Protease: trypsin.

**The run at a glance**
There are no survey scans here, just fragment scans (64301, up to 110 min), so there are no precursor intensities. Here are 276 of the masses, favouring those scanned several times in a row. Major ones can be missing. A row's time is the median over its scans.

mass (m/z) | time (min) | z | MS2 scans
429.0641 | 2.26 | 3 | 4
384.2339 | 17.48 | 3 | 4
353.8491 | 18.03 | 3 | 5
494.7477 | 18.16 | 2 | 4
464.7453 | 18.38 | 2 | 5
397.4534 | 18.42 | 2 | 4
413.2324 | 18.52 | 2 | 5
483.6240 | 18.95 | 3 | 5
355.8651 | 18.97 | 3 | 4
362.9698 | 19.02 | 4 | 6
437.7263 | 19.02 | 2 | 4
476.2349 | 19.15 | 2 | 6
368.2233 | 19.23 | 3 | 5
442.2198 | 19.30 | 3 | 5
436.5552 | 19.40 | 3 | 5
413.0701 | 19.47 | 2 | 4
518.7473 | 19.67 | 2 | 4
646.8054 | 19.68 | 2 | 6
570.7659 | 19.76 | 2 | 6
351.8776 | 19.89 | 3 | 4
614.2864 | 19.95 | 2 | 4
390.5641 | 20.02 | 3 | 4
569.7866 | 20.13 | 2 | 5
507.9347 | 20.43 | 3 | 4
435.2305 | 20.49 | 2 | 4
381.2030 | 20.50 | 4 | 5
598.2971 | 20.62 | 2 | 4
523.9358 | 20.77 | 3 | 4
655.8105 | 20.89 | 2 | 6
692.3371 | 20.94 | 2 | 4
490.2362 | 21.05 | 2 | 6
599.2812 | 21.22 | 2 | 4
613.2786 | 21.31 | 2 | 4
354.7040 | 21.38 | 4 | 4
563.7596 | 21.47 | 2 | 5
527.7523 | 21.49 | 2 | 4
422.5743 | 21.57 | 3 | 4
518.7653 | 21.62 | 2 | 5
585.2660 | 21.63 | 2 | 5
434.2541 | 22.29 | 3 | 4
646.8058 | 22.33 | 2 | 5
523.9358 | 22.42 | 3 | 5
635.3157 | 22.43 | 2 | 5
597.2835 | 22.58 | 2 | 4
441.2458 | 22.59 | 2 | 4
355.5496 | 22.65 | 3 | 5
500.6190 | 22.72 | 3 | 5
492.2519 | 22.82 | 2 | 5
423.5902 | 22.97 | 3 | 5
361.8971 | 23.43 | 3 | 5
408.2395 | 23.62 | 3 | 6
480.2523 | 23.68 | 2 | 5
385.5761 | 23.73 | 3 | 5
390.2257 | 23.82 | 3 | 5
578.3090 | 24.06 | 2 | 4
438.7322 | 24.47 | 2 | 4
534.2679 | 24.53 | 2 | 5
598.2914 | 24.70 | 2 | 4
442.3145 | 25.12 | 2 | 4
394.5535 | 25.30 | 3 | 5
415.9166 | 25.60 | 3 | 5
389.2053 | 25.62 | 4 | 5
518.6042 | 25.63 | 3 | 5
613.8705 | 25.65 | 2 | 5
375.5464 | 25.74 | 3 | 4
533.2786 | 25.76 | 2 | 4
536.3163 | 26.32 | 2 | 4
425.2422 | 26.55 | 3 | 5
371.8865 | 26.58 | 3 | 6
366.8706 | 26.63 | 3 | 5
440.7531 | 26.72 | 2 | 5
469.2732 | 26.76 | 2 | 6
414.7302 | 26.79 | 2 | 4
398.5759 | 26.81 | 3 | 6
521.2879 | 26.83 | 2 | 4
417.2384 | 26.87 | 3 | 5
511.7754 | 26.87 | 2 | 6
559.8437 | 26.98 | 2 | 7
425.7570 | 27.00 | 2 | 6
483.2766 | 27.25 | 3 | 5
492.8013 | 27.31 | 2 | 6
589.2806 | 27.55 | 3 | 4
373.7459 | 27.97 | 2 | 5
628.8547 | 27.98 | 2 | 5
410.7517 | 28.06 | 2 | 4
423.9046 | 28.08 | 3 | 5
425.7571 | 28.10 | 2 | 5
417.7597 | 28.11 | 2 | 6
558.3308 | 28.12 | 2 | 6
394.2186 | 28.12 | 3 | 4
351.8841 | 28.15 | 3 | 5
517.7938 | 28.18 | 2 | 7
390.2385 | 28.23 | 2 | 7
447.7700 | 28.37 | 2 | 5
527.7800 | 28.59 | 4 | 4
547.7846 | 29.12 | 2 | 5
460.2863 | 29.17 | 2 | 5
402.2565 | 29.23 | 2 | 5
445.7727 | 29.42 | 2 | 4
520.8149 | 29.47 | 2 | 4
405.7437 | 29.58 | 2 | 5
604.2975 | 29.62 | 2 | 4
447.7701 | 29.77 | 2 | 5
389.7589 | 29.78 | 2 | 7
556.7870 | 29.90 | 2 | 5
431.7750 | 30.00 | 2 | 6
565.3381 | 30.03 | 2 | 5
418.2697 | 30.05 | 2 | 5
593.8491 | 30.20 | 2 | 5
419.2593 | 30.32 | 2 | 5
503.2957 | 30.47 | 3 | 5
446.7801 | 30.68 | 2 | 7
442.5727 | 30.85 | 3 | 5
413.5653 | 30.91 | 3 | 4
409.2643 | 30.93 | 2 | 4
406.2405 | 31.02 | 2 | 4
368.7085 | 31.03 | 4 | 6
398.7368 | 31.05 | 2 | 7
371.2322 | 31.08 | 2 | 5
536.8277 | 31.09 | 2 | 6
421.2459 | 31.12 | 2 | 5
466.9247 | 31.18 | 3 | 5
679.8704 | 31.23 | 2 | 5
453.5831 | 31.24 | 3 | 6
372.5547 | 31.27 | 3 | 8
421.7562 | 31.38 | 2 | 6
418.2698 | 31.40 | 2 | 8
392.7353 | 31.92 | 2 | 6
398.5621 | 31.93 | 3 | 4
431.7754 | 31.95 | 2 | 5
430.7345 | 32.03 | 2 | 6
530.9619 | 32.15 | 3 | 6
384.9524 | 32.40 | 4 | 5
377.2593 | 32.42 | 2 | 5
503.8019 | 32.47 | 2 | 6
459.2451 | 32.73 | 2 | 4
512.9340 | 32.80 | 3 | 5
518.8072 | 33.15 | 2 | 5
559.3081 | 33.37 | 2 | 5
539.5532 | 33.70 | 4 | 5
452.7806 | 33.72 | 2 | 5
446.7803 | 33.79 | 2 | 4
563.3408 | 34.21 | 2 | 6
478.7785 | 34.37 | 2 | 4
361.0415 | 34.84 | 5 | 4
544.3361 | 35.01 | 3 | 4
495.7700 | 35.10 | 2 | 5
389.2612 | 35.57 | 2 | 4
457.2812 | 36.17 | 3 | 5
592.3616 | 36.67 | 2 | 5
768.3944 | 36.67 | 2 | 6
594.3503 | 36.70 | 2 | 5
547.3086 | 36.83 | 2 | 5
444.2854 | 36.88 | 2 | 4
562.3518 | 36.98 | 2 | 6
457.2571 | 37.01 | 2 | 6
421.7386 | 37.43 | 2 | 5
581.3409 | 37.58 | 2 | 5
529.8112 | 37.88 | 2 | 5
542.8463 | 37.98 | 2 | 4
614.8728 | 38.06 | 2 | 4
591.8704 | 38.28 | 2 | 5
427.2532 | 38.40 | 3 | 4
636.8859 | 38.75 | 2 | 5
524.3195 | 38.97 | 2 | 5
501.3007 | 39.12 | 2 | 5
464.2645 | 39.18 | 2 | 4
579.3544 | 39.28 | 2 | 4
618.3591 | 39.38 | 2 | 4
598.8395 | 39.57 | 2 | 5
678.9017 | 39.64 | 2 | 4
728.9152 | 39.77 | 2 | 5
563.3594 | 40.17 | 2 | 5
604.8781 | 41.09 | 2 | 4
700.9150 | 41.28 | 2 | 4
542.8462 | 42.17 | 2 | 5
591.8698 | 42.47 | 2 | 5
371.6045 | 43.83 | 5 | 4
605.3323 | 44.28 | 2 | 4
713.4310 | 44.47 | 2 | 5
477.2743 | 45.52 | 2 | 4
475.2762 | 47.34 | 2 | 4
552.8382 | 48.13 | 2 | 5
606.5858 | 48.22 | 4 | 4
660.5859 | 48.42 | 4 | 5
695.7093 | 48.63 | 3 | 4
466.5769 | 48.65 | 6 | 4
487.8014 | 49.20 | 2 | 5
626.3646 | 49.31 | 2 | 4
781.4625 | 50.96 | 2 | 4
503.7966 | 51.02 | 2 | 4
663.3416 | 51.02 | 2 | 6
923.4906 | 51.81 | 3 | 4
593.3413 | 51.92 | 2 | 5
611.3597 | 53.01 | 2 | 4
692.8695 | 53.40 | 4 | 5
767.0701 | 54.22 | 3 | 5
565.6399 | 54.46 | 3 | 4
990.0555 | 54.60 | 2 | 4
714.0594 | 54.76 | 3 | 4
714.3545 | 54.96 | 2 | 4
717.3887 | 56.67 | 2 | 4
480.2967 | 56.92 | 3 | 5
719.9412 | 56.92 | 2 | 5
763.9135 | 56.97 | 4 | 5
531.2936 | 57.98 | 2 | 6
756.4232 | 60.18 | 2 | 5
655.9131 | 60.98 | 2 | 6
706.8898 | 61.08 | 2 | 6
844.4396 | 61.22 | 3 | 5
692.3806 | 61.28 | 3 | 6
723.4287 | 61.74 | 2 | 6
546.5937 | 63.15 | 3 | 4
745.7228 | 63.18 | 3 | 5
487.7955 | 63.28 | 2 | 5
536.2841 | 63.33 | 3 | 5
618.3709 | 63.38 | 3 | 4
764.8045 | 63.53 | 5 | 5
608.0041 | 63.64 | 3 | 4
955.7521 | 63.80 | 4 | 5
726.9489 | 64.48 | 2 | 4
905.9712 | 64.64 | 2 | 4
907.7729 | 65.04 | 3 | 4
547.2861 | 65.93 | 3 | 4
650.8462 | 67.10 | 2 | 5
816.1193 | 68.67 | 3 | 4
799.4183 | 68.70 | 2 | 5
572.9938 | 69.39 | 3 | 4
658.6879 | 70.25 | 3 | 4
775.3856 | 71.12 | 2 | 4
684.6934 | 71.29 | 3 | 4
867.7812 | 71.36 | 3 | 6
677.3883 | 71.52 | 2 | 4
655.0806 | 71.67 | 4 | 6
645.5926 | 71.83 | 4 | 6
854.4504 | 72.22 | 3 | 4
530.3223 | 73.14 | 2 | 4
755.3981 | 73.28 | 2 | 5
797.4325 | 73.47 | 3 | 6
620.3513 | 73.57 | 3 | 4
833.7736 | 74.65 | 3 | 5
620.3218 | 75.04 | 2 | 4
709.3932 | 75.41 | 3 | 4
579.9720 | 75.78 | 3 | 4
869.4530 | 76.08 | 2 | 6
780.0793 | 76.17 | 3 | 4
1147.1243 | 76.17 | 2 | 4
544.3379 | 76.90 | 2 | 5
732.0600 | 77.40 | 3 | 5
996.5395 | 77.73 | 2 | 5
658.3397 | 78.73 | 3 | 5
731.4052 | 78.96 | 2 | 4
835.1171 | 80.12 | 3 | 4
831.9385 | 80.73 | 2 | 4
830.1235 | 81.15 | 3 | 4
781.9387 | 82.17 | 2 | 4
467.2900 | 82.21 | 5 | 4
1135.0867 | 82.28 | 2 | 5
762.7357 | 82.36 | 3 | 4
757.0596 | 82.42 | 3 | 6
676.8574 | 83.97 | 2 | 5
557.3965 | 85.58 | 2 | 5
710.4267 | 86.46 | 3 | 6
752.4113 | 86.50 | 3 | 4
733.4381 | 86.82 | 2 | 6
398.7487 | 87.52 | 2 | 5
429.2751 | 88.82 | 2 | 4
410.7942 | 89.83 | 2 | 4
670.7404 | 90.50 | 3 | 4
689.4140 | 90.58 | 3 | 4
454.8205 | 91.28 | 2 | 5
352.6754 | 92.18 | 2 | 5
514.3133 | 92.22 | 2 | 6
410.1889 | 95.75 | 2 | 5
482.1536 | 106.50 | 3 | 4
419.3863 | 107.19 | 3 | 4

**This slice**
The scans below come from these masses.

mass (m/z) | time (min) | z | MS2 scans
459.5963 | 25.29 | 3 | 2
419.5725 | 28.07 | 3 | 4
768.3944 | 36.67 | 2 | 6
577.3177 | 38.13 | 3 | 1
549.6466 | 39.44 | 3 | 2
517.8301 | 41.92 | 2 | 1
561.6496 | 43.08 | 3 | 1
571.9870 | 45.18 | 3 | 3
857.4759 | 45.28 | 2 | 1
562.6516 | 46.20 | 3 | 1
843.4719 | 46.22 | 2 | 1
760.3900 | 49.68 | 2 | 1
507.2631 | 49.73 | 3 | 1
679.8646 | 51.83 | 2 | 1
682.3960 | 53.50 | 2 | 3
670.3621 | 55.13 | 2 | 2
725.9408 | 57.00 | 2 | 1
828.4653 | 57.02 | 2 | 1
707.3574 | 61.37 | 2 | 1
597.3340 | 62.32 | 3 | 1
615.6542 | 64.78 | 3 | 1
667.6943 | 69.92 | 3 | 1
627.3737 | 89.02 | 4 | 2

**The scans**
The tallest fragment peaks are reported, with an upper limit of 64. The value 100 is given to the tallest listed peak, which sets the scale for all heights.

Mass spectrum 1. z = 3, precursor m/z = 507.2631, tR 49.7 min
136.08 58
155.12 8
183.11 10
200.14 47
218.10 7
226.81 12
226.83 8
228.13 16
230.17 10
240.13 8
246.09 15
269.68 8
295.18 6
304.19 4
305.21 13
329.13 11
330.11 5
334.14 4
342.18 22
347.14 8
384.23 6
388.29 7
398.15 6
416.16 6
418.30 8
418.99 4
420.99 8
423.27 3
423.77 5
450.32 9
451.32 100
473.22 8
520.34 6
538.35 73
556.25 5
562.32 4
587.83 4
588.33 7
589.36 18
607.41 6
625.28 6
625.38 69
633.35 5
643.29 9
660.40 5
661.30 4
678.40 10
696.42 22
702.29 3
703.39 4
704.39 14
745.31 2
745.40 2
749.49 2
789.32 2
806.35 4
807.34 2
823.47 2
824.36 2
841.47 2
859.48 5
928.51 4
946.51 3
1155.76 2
Peak labels:
136.08: Imm-Y
200.14: a2
218.10: internal-NM-CO
228.13: b2
246.09: internal-NM
269.68: y2++
304.19: y3-H2O++
305.21: whole tag
329.13: internal-NMT-H2O
342.18: b3
347.14: internal-NMT
451.32: y1
473.22: b4
520.34: y2-H2O
538.35: y2
556.25: b5-H2O
625.38: y3
643.29: b6-H2O
661.30: b6
696.42: y4
806.35: b7-H2O
807.34: b7-NH3
824.36: b7
841.47: y5-H2O
859.48: y5
928.51: y6-H2O
946.51: y6
Suggested sequence: NINMTSYASSK[+304.2071]
How sure: high
Competing matches: none

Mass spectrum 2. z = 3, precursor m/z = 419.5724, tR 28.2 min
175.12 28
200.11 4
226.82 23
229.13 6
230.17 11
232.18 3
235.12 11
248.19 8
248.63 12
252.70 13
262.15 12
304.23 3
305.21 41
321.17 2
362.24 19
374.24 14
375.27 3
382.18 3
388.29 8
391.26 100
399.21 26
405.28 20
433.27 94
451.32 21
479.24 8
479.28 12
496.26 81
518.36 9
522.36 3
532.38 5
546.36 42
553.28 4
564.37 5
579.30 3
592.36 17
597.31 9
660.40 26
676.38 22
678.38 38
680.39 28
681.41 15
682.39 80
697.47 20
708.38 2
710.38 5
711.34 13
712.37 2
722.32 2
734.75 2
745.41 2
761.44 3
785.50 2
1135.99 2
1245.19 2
Peak labels:
175.12: y1
200.11: y3++
235.12: internal-PH
248.63: y4++
262.15: y2
305.21: whole tag
362.24: b1
382.18: y3-NH3
399.21: y3
405.28: a2
433.27: b2
479.24: y4-NH3
496.26: y4
518.36: a3
546.36: b3
579.30: y5-H2O
597.31: y5
660.40: b4
761.44: b5
Suggested sequence: [+304.2071]-GAINTPHSR
How sure: high
Competing matches: none

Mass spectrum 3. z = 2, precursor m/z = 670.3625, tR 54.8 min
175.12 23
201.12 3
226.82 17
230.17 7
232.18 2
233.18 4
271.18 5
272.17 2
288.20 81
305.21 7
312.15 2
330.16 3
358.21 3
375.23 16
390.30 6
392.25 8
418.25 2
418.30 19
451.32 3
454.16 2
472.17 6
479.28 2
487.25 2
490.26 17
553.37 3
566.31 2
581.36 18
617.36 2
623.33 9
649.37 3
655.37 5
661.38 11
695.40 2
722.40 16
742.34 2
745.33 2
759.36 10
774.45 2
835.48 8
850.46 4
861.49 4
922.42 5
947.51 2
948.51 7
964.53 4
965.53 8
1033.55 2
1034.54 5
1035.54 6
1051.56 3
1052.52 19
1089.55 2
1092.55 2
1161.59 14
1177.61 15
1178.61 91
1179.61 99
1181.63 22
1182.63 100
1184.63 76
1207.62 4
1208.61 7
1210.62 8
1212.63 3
Peak labels:
175.12: y1
271.18: y2-NH3
288.20: y2
305.21: whole tag
390.30: a1
418.30: b1
472.17: internal-PGDSD
490.26: y4
553.37: a2
581.36: b2
742.34: y7-NH3
759.36: y7
850.46: b5
922.42: y8
1052.52: b7
Suggested sequence: [+304.2071]-LYPGDSDIR
How sure: medium
Competing matches: none
Likely also present: [+304.2071]-SSSGVLESIR/2 at m/z 669.88, with y3 375.23, b2 479.28, b3 566.31, y5 617.36, b4 623.33, b5 722.40, b6 835.48, y9 947.51, b7 964.53, b8 1051.56

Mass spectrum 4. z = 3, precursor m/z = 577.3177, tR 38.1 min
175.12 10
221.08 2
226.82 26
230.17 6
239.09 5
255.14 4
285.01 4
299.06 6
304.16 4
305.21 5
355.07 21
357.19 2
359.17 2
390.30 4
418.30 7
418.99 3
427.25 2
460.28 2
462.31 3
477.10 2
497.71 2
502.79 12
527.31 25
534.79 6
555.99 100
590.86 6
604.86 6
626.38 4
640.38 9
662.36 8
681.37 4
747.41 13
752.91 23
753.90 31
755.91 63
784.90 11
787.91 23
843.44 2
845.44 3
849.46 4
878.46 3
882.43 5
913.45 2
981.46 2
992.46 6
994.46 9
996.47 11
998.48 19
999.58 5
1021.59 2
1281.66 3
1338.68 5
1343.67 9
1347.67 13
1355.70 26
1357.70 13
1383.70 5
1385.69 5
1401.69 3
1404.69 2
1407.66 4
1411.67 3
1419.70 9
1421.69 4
Peak labels:
175.12: y1
304.16: y2
305.21: whole tag
390.30: a1
418.30: b1
502.79: y6-CH4SO++
534.79: y6++
555.99: precursor-CH4SO+++
604.86: b5++
640.38: b6++
662.36: b3
Suggested sequence: [+304.2071]-IEDK[+304.2071]NAM[+15.9949]ER
How sure: fairly high
Competing matches: none

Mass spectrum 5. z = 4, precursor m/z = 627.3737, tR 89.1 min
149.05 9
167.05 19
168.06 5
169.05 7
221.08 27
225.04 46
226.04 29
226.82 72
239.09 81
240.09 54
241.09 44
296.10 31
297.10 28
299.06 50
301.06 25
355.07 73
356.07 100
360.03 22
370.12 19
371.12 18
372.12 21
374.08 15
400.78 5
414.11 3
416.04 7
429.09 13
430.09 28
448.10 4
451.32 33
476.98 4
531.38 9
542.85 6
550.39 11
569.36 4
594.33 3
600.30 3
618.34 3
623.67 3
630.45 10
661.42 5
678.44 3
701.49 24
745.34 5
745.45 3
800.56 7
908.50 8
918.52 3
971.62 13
Peak labels:
451.32: y1
531.38: b2
550.39: y2
630.45: b3
661.42: y3-NH3
678.44: y3
701.49: b4
800.56: b5
908.50: y5
971.62: b7
Suggested sequence: [+304.2071]-ILVAVGNISGIASVDDQVK[+304.2071]
How sure: fairly high
Competing matches: none

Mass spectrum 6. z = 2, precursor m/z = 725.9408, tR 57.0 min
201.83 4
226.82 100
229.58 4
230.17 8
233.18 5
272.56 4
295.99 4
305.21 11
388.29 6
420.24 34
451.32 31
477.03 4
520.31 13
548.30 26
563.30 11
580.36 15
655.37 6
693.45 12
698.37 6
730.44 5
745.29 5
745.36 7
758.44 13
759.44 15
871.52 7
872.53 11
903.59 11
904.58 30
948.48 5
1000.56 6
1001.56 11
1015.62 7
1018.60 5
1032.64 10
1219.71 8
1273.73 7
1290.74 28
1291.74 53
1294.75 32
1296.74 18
Peak labels:
305.21: whole tag
420.24: b1
451.32: y1
520.31: a2
548.30: b2
580.36: y2
693.45: y3
730.44: a4
758.44: b4
871.52: b5
903.59: y5
1000.56: b6
Suggested sequence: [+304.2071]-DQPILEK[+304.2071]
How sure: fairly high
Competing matches: none

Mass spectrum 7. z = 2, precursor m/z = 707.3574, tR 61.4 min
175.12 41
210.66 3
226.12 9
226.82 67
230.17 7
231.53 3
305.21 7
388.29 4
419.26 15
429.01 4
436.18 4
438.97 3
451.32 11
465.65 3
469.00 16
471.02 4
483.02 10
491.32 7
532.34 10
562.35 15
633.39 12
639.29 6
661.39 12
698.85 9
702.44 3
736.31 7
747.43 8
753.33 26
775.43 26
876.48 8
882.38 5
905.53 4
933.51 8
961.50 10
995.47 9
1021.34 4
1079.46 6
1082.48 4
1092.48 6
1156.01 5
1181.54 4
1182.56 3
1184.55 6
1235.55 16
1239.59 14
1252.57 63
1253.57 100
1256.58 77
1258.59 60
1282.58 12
Peak labels:
175.12: y1
305.21: whole tag
419.26: b1
436.18: y3-NH3
532.34: b2
633.39: a3
639.29: y4
661.39: b3
698.85: precursor-NH3++
736.31: y5-NH3
747.43: a4
753.33: y5
775.43: b4
882.38: y6
933.51: a5
961.50: b5
995.47: y7
1239.59: b7
Suggested sequence: [+304.2071]-NLENWYDR
How sure: high
Competing matches: none

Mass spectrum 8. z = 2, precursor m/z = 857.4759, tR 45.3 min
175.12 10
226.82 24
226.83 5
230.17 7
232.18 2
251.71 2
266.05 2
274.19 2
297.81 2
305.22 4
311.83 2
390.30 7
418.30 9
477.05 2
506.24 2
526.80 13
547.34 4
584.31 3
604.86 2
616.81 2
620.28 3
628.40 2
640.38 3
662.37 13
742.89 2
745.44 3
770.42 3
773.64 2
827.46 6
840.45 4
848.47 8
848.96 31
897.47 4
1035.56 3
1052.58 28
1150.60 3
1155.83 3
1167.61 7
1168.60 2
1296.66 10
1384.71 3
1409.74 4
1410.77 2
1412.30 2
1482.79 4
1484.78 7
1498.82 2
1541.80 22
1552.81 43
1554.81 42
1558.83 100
Against scan 4, the neutral mass is about 15.99 Da lighter. Recurring here: that scan's b1, b3, b5++, b6++ and y1. Moved by the same mass, divided by the ion's charge: scan 4's y6++ to 526.80.
Peak labels:
175.12: y1
305.22: whole tag
390.30: a1
418.30: b1
506.24: y4
526.80: y6++
547.34: b2
584.31: y7++
604.86: b5++
620.28: y5
640.38: b6++
662.37: b3
770.42: b8++
848.47: precursor-H2O++
848.96: precursor-NH3++
1035.56: y6-NH3
1052.58: y6
1167.61: y7
1296.66: y8
Suggested sequence: [+304.2071]-IEDK[+304.2071]NAMER
How sure: high
Competing matches: none

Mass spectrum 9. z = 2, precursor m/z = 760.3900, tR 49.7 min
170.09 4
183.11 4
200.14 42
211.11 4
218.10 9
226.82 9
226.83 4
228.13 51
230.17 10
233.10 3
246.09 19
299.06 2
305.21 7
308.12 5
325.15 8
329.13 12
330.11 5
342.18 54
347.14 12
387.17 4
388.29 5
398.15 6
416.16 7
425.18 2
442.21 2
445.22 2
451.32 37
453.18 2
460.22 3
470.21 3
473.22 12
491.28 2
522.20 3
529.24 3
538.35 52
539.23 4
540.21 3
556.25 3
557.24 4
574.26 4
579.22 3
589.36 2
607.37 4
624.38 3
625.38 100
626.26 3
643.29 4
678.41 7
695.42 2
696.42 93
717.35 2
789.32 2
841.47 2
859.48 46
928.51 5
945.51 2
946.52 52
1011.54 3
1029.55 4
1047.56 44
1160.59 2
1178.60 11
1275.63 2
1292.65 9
The same neutral mass as scan 1, at another charge and at about the same time. The peaks in common include that scan's b3, b4, y1, y2, y3, y4, y5 and y6.
Peak labels:
200.14: a2
211.11: b2-NH3
218.10: internal-NM-CO
228.13: b2
233.10: internal-MT
246.09: internal-NM
305.21: whole tag
325.15: b3-NH3
329.13: internal-NMT-H2O
342.18: b3
347.14: internal-NMT
445.22: a4
451.32: y1
460.22: internal-INMT
473.22: b4
538.35: y2
556.25: b5-H2O
557.24: b5-NH3
574.26: b5
607.37: y3-H2O
625.38: y3
643.29: b6-H2O
678.41: y4-H2O
696.42: y4
841.47: y5-H2O
859.48: y5
928.51: y6-H2O
946.52: y6
1029.55: y7-H2O
1047.56: y7
1160.59: y8-H2O
1178.60: y8
1275.63: y9-NH3
1292.65: y9
Suggested sequence: NINMTSYASSK[+304.2071]
How sure: high
Competing matches: none

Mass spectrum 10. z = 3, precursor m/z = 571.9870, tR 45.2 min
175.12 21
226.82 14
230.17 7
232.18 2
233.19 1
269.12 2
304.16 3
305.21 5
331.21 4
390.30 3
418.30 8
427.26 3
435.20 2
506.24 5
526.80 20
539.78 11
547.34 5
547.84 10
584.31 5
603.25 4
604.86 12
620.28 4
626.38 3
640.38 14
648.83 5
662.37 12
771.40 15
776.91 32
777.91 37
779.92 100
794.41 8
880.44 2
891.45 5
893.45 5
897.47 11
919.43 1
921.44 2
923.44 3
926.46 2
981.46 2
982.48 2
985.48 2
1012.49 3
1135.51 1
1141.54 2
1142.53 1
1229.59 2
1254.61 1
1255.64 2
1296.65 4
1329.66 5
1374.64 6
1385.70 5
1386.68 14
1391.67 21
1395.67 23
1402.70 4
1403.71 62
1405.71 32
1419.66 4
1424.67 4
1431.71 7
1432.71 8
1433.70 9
The same neutral mass as scan 8, in a different charge state and at about the same time. The peaks in common include that scan's b5++, b6++, y1, y4, y5, y6++, y7++ and y8.
Peak labels:
175.12: y1
304.16: y2
305.21: whole tag
390.30: a1
418.30: b1
435.20: y3
506.24: y4
526.80: y6++
547.34: b2
547.84: b4++
584.31: y7++
603.25: y5-NH3
604.86: b5++
620.28: y5
640.38: b6++
648.83: y8++
662.37: b3
1296.65: y8
Suggested sequence: [+304.2071]-IEDK[+304.2071]NAMER
How sure: high
Competing matches: none

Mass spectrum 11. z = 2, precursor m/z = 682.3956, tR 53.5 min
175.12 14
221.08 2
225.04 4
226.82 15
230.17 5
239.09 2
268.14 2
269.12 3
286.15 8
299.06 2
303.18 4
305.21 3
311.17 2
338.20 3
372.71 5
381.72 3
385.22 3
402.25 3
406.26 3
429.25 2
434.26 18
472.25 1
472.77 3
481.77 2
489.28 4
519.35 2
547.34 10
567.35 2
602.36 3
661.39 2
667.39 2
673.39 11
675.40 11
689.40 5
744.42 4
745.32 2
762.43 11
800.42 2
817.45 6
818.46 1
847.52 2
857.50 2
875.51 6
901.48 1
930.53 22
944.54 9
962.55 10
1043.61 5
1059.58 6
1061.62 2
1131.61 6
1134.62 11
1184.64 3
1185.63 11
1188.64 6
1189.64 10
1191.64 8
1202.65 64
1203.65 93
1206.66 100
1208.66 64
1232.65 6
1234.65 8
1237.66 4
Peak labels:
175.12: y1
286.15: y2-NH3
303.18: y2
305.21: whole tag
385.22: y3-NH3
402.25: y3
406.26: a1
434.26: b1
472.25: y4-NH3
489.28: y4
519.35: a2
547.34: b2
602.36: y5
673.39: precursor-H2O++
675.40: b3
689.40: y6
744.42: b4-H2O
762.43: b4
800.42: y7-NH3
817.45: y7
847.52: a5
857.50: b5-H2O
875.51: b5
930.53: y8
944.54: b6-H2O
962.55: b6
1043.61: b7-H2O
1061.62: b7
Suggested sequence: [+304.2071]-ELQSLSVQR
How sure: high
Competing matches: none

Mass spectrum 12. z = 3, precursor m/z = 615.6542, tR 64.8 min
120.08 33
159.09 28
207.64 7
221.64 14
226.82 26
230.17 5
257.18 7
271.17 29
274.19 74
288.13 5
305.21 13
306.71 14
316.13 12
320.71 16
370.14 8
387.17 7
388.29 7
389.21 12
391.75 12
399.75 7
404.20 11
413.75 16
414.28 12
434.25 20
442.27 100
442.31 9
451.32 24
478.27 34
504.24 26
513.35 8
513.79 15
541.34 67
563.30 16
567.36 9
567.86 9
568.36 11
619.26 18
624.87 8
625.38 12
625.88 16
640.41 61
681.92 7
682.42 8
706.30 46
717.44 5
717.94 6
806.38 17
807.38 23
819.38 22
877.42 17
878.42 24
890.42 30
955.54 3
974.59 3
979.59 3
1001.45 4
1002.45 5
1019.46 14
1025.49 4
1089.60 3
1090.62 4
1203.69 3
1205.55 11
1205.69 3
Peak labels:
159.09: Imm-W
221.64: b1++
271.17: b2++
274.19: y2
288.13: internal-WE-CO
305.21: whole tag
316.13: internal-WE
320.71: b3++
387.17: internal-WEA
389.21: y3
413.75: b4++
414.28: a1
442.27: b1
478.27: b5++
504.24: y4
513.35: a2
513.79: b6++
541.34: b2
619.26: y5
640.41: b3
706.30: y6
819.38: y7
890.42: y8
955.54: b5
1001.45: y9-H2O
1002.45: y9-H2O 13C
1019.46: y9
1205.55: y10
Suggested sequence: [+304.2071]-HVVWEALSN[+0.9840]DDVR
How sure: high
Competing matches: none

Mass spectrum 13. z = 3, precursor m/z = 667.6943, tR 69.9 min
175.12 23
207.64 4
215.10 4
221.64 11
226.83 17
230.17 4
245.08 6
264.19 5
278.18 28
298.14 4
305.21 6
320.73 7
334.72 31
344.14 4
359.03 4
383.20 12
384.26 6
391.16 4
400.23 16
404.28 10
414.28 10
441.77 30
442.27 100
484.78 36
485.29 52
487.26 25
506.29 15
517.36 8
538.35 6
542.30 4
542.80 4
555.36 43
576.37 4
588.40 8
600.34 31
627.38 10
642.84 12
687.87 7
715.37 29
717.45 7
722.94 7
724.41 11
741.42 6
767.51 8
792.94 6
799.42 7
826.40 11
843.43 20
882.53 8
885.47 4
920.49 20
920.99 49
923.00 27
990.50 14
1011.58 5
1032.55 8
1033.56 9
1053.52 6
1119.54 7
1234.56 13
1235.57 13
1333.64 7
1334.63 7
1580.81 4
Peak labels:
175.12: y1
215.10: internal-VD
221.64: b1++
245.08: internal-DE
278.18: b2++
305.21: whole tag
334.72: b3++
344.14: internal-VDE
383.20: y3-NH3
384.26: b4++
391.16: internal-FQD
400.23: y3
414.28: a1
441.77: b5++
442.27: b1
487.26: y4
506.29: b6++
555.36: b2
600.34: y5
715.37: y6
767.51: b4
826.40: y7-NH3
843.43: y7
882.53: b5
990.50: y8
1011.58: b6
1119.54: y9
1234.56: y10
1235.57: y10 13C
1333.64: y11
1334.63: y11 13C
Suggested sequence: [+304.2071]-HILVDEFQDISPQR
How sure: high
Competing matches: none
Likely also present: [+304.2071]-VLAEAEDARNPLLER/3 at m/z 667.37, with b2 517.36, b3 588.40, y5 627.38, b4 717.45, y6 741.42, b7 1032.55

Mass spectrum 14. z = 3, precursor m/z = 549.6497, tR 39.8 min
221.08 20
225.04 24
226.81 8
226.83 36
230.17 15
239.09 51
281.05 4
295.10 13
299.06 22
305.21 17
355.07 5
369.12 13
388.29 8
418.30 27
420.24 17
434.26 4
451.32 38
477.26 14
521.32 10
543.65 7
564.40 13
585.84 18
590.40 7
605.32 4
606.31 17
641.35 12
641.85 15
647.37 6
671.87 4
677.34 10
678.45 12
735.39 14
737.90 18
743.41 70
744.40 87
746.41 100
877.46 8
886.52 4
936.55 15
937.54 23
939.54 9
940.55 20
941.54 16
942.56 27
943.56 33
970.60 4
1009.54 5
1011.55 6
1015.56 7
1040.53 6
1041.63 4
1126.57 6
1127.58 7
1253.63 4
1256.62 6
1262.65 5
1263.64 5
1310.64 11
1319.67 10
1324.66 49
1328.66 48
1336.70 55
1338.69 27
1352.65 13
Peak labels:
305.21: whole tag
477.26: b2
521.32: y6++
543.65: precursor-H2O+++
585.84: y7++
590.40: y2-NH3
606.31: b3
677.34: b4
877.46: b6
970.60: y5
1040.53: b7
1041.63: y6
Suggested sequence: [+304.2071]-GDEATVYK[+304.2071]R
How sure: fairly high
Competing matches: none

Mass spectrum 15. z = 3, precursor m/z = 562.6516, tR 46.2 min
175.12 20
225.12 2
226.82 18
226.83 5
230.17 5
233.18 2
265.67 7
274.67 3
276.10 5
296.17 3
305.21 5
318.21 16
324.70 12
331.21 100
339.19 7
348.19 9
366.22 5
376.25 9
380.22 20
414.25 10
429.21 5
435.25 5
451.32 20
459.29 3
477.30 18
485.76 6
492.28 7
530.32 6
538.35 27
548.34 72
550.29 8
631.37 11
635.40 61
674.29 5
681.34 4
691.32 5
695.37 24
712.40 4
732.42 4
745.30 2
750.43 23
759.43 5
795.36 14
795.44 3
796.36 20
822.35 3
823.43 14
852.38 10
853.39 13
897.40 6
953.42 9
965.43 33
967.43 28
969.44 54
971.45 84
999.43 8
Peak labels:
305.21: whole tag
318.21: y3++
376.25: b1
451.32: y1
459.29: b2-H2O
477.30: b2
530.32: b3-H2O
538.35: y2
548.34: b3
631.37: b4-CH4SO
635.40: y3
695.37: b4
732.42: y4-H2O
750.43: y4
759.43: b5-CH4SO
823.43: b5
Suggested sequence: [+304.2071]-ATAM[+15.9949]QIDPSK[+304.2071]
How sure: high
Competing matches: none

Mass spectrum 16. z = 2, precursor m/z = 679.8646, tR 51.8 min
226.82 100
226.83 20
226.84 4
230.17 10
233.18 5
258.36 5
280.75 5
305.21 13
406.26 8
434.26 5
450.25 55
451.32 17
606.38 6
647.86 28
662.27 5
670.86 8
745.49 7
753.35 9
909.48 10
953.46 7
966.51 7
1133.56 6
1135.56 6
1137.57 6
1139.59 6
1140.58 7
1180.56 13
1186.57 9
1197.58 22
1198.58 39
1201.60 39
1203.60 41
Peak labels:
305.21: whole tag
406.26: b1
450.25: y4
606.38: b3
670.86: precursor-H2O++
753.35: y7
909.48: b6
953.46: y9
966.51: b7
Suggested sequence: [+304.2071]-TSLSTDGFAR
How sure: fairly high
Competing matches: none

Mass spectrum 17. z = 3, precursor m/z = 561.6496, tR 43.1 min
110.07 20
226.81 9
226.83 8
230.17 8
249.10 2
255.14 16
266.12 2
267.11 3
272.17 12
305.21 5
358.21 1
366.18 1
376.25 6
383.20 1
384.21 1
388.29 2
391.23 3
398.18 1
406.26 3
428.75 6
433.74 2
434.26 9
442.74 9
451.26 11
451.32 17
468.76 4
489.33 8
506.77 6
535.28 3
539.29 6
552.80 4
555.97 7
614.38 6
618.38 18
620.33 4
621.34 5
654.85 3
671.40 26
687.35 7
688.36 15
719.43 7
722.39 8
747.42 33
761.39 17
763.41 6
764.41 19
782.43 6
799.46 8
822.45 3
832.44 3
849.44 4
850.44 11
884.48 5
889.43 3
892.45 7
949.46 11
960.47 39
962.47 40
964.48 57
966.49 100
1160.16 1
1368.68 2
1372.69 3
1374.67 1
Peak labels:
110.07: Imm-H
305.21: whole tag
376.25: b1
433.74: b5-H2O++
442.74: b5++
451.32: y1
468.76: y5++
489.33: b2
506.77: b6++
535.28: b7++
555.97: precursor-NH3+++
614.38: y2
618.38: b3
671.40: y3
719.43: a4
747.42: b4
782.43: y4-NH3
799.46: y4
884.48: b5
Suggested sequence: [+304.2071]-ALEEHQGYK[+304.2071]
How sure: high
Competing matches: none

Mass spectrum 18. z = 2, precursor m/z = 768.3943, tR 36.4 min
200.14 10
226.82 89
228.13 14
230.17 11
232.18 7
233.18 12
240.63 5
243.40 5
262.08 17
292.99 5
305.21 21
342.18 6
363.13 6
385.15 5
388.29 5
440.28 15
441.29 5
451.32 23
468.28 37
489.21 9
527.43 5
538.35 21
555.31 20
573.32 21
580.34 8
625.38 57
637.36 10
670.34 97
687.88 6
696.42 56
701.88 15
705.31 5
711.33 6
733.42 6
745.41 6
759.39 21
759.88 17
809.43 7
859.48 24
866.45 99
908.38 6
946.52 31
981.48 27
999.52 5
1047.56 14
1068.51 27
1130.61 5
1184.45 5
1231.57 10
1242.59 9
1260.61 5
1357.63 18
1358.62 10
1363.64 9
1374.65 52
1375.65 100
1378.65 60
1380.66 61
Compared with scan 1, this peptide measures about 16.01 Da heavier. Recurring here: scan 1's b2, b3, y1, y2, y3, y4, y5 and y6. Moved by the same mass: scan 1's b4 to 489.21.
Peak labels:
200.14: a2
228.13: b2
305.21: whole tag
342.18: b3
363.13: internal-NM[+15.9949]T
451.32: y1
489.21: b4
538.35: y2
625.38: y3
696.42: y4
759.88: precursor-NH3++
859.48: y5
946.52: y6
1047.56: y7
Suggested sequence: NINM[+15.9949]TSYASSK[+304.2071]
How sure: fairly high
Competing matches: none

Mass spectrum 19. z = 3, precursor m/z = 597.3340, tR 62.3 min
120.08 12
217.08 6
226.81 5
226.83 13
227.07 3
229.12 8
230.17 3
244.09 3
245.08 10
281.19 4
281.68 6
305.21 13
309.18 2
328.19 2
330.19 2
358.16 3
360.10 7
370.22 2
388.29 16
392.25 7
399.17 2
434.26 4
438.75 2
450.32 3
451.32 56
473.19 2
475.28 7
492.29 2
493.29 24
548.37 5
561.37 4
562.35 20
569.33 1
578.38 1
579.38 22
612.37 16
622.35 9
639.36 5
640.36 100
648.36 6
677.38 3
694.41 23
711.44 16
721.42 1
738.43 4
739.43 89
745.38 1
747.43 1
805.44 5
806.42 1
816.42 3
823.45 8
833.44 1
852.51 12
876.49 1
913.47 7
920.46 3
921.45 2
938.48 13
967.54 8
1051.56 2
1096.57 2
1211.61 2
Peak labels:
120.08: Imm-F
217.08: internal-DE-CO
227.07: internal-DE-H2O
229.12: internal-ID
244.09: internal-DQ
245.08: internal-DE
281.68: y2-NH3++
305.21: whole tag
328.19: internal-VID
358.16: internal-IDE
360.10: internal-DED
392.25: b1
451.32: y1
473.19: internal-IDED
475.28: b2-H2O
493.29: b2
561.37: y2-H2O
562.35: y2-NH3
579.38: y2
612.37: a3
622.35: b3-H2O
640.36: b3
677.38: y3-NH3
694.41: y3
711.44: a4
721.42: b4-H2O
739.43: b4
805.44: y4-H2O
806.42: y4-NH3
823.45: y4
852.51: b5
920.46: y5-H2O
921.45: y5-NH3
938.48: y5
967.54: b6
1051.56: y6
1211.61: b8
Suggested sequence: [+304.2071]-STFVIDEDQK[+304.2071]
How sure: high
Competing matches: none

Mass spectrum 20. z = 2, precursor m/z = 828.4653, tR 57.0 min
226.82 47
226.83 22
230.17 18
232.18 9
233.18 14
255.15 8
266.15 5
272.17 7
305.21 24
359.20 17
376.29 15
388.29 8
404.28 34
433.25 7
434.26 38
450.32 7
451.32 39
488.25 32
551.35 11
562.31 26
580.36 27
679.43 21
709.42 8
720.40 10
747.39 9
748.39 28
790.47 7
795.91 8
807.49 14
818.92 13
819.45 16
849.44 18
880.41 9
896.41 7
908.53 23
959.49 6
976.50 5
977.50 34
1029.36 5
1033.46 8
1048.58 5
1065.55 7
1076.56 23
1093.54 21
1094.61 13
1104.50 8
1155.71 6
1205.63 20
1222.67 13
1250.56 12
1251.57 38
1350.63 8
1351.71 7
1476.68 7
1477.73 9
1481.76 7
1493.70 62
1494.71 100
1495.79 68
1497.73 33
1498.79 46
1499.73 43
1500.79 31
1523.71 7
Peak labels:
305.21: whole tag
434.26: b1
451.32: y1
562.31: b2
580.36: y2
679.43: y3
720.40: a3
748.39: b3
807.49: y4
849.44: b4
908.53: y5
959.49: b5-H2O
977.50: b5
1048.58: a6
1076.56: b6
1094.61: y6
1222.67: y7
Suggested sequence: [+304.2071]-EQWTQVEK[+304.2071]
How sure: high
Competing matches: none
Likely also present: [+304.2071]-VFASVNEDESPR/2 at m/z 827.42, with y2 272.17, y3 359.20, y4 488.25, b2 551.35, b4 709.42, y11 1250.56

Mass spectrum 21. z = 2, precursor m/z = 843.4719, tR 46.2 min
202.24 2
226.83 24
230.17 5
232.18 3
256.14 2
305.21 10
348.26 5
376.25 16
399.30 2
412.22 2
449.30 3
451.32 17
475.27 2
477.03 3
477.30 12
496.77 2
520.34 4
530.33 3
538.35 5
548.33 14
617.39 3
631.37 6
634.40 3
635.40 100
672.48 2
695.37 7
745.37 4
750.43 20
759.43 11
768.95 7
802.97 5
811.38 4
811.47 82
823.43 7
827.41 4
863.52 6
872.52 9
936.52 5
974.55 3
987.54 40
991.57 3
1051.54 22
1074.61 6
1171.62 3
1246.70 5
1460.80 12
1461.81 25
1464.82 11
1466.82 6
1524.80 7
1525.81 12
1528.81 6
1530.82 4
The same neutral mass as scan 15, in a different charge state and at about the same time. The peaks in common include that scan's b2, b3, b4, b5, y1, y2, y3 and y4.
Peak labels:
305.21: whole tag
348.26: a1
376.25: b1
449.30: a2
451.32: y1
477.30: b2
520.34: a3
530.33: b3-H2O
538.35: y2
548.33: b3
617.39: y3-H2O
631.37: b4-CH4SO
635.40: y3
695.37: b4
750.43: y4
759.43: b5-CH4SO
811.47: precursor-CH4SO++
823.43: b5
863.52: y5
872.52: b6-CH4SO
936.52: b6
974.55: y6-NH3
987.54: b7-CH4SO
991.57: y6
1051.54: b7
1074.61: y7-CH4SO
1171.62: b9-CH4SO
1246.70: y9-CH4SO
Suggested sequence: [+304.2071]-ATAM[+15.9949]QIDPSK[+304.2071]
How sure: high
Competing matches: none

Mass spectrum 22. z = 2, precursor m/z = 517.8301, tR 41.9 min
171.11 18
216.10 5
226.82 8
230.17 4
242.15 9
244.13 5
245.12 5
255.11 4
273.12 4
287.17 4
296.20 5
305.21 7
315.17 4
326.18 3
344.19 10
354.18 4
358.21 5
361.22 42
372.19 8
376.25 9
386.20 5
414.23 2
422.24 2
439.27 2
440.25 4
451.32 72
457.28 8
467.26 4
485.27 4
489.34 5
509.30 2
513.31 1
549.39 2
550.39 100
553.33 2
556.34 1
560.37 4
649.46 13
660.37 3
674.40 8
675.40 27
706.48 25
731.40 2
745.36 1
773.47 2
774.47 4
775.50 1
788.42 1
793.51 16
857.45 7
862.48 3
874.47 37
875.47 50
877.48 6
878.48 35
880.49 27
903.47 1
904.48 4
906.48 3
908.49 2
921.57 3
Peak labels:
171.11: b2
216.10: internal-GAS
242.15: b3
244.13: internal-SGV
273.12: internal-GASG
305.21: whole tag
315.17: internal-ASGV
358.21: a5
386.20: b5
451.32: y1
457.28: a6
467.26: b6-H2O
485.27: b6
550.39: y2
649.46: y3
706.48: y4
775.50: y5-H2O
793.51: y5
921.57: y7
Suggested sequence: LGASGVVK[+304.2071]
How sure: high
Competing matches: none

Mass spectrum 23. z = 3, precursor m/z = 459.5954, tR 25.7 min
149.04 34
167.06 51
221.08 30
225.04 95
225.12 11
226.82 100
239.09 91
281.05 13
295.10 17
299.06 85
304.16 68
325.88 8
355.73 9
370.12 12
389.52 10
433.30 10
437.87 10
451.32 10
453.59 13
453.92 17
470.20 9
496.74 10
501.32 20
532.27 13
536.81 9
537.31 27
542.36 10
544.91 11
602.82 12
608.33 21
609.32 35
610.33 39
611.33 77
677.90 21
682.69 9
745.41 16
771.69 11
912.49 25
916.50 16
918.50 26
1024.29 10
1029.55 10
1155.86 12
Peak labels: -
Suggested sequence: none found

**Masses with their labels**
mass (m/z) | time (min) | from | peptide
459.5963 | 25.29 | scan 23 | no label
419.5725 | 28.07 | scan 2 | [+304.2071]-GAINTPHSR
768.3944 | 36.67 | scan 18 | NINM[+15.9949]TSYASSK[+304.2071]
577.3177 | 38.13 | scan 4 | [+304.2071]-IEDK[+304.2071]NAM[+15.9949]ER
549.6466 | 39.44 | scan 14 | [+304.2071]-GDEATVYK[+304.2071]R
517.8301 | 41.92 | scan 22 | LGASGVVK[+304.2071]
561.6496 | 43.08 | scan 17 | [+304.2071]-ALEEHQGYK[+304.2071]
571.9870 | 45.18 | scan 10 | [+304.2071]-IEDK[+304.2071]NAMER
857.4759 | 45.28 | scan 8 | [+304.2071]-IEDK[+304.2071]NAMER
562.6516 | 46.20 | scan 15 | [+304.2071]-ATAM[+15.9949]QIDPSK[+304.2071]
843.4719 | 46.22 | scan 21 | [+304.2071]-ATAM[+15.9949]QIDPSK[+304.2071]
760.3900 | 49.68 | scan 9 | NINMTSYASSK[+304.2071]
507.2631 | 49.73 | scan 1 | NINMTSYASSK[+304.2071]
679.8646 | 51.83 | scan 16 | [+304.2071]-TSLSTDGFAR
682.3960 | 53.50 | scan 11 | [+304.2071]-ELQSLSVQR
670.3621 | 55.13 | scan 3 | [+304.2071]-LYPGDSDIR (uncertain)
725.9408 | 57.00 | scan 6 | [+304.2071]-DQPILEK[+304.2071]
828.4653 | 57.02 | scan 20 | [+304.2071]-EQWTQVEK[+304.2071]
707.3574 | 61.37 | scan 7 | [+304.2071]-NLENWYDR
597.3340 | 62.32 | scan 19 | [+304.2071]-STFVIDEDQK[+304.2071]
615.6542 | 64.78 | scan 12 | [+304.2071]-HVVWEALSN[+0.9840]DDVR
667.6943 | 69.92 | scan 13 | [+304.2071]-HILVDEFQDISPQR
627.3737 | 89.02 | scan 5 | [+304.2071]-ILVAVGNISGIASVDDQVK[+304.2071]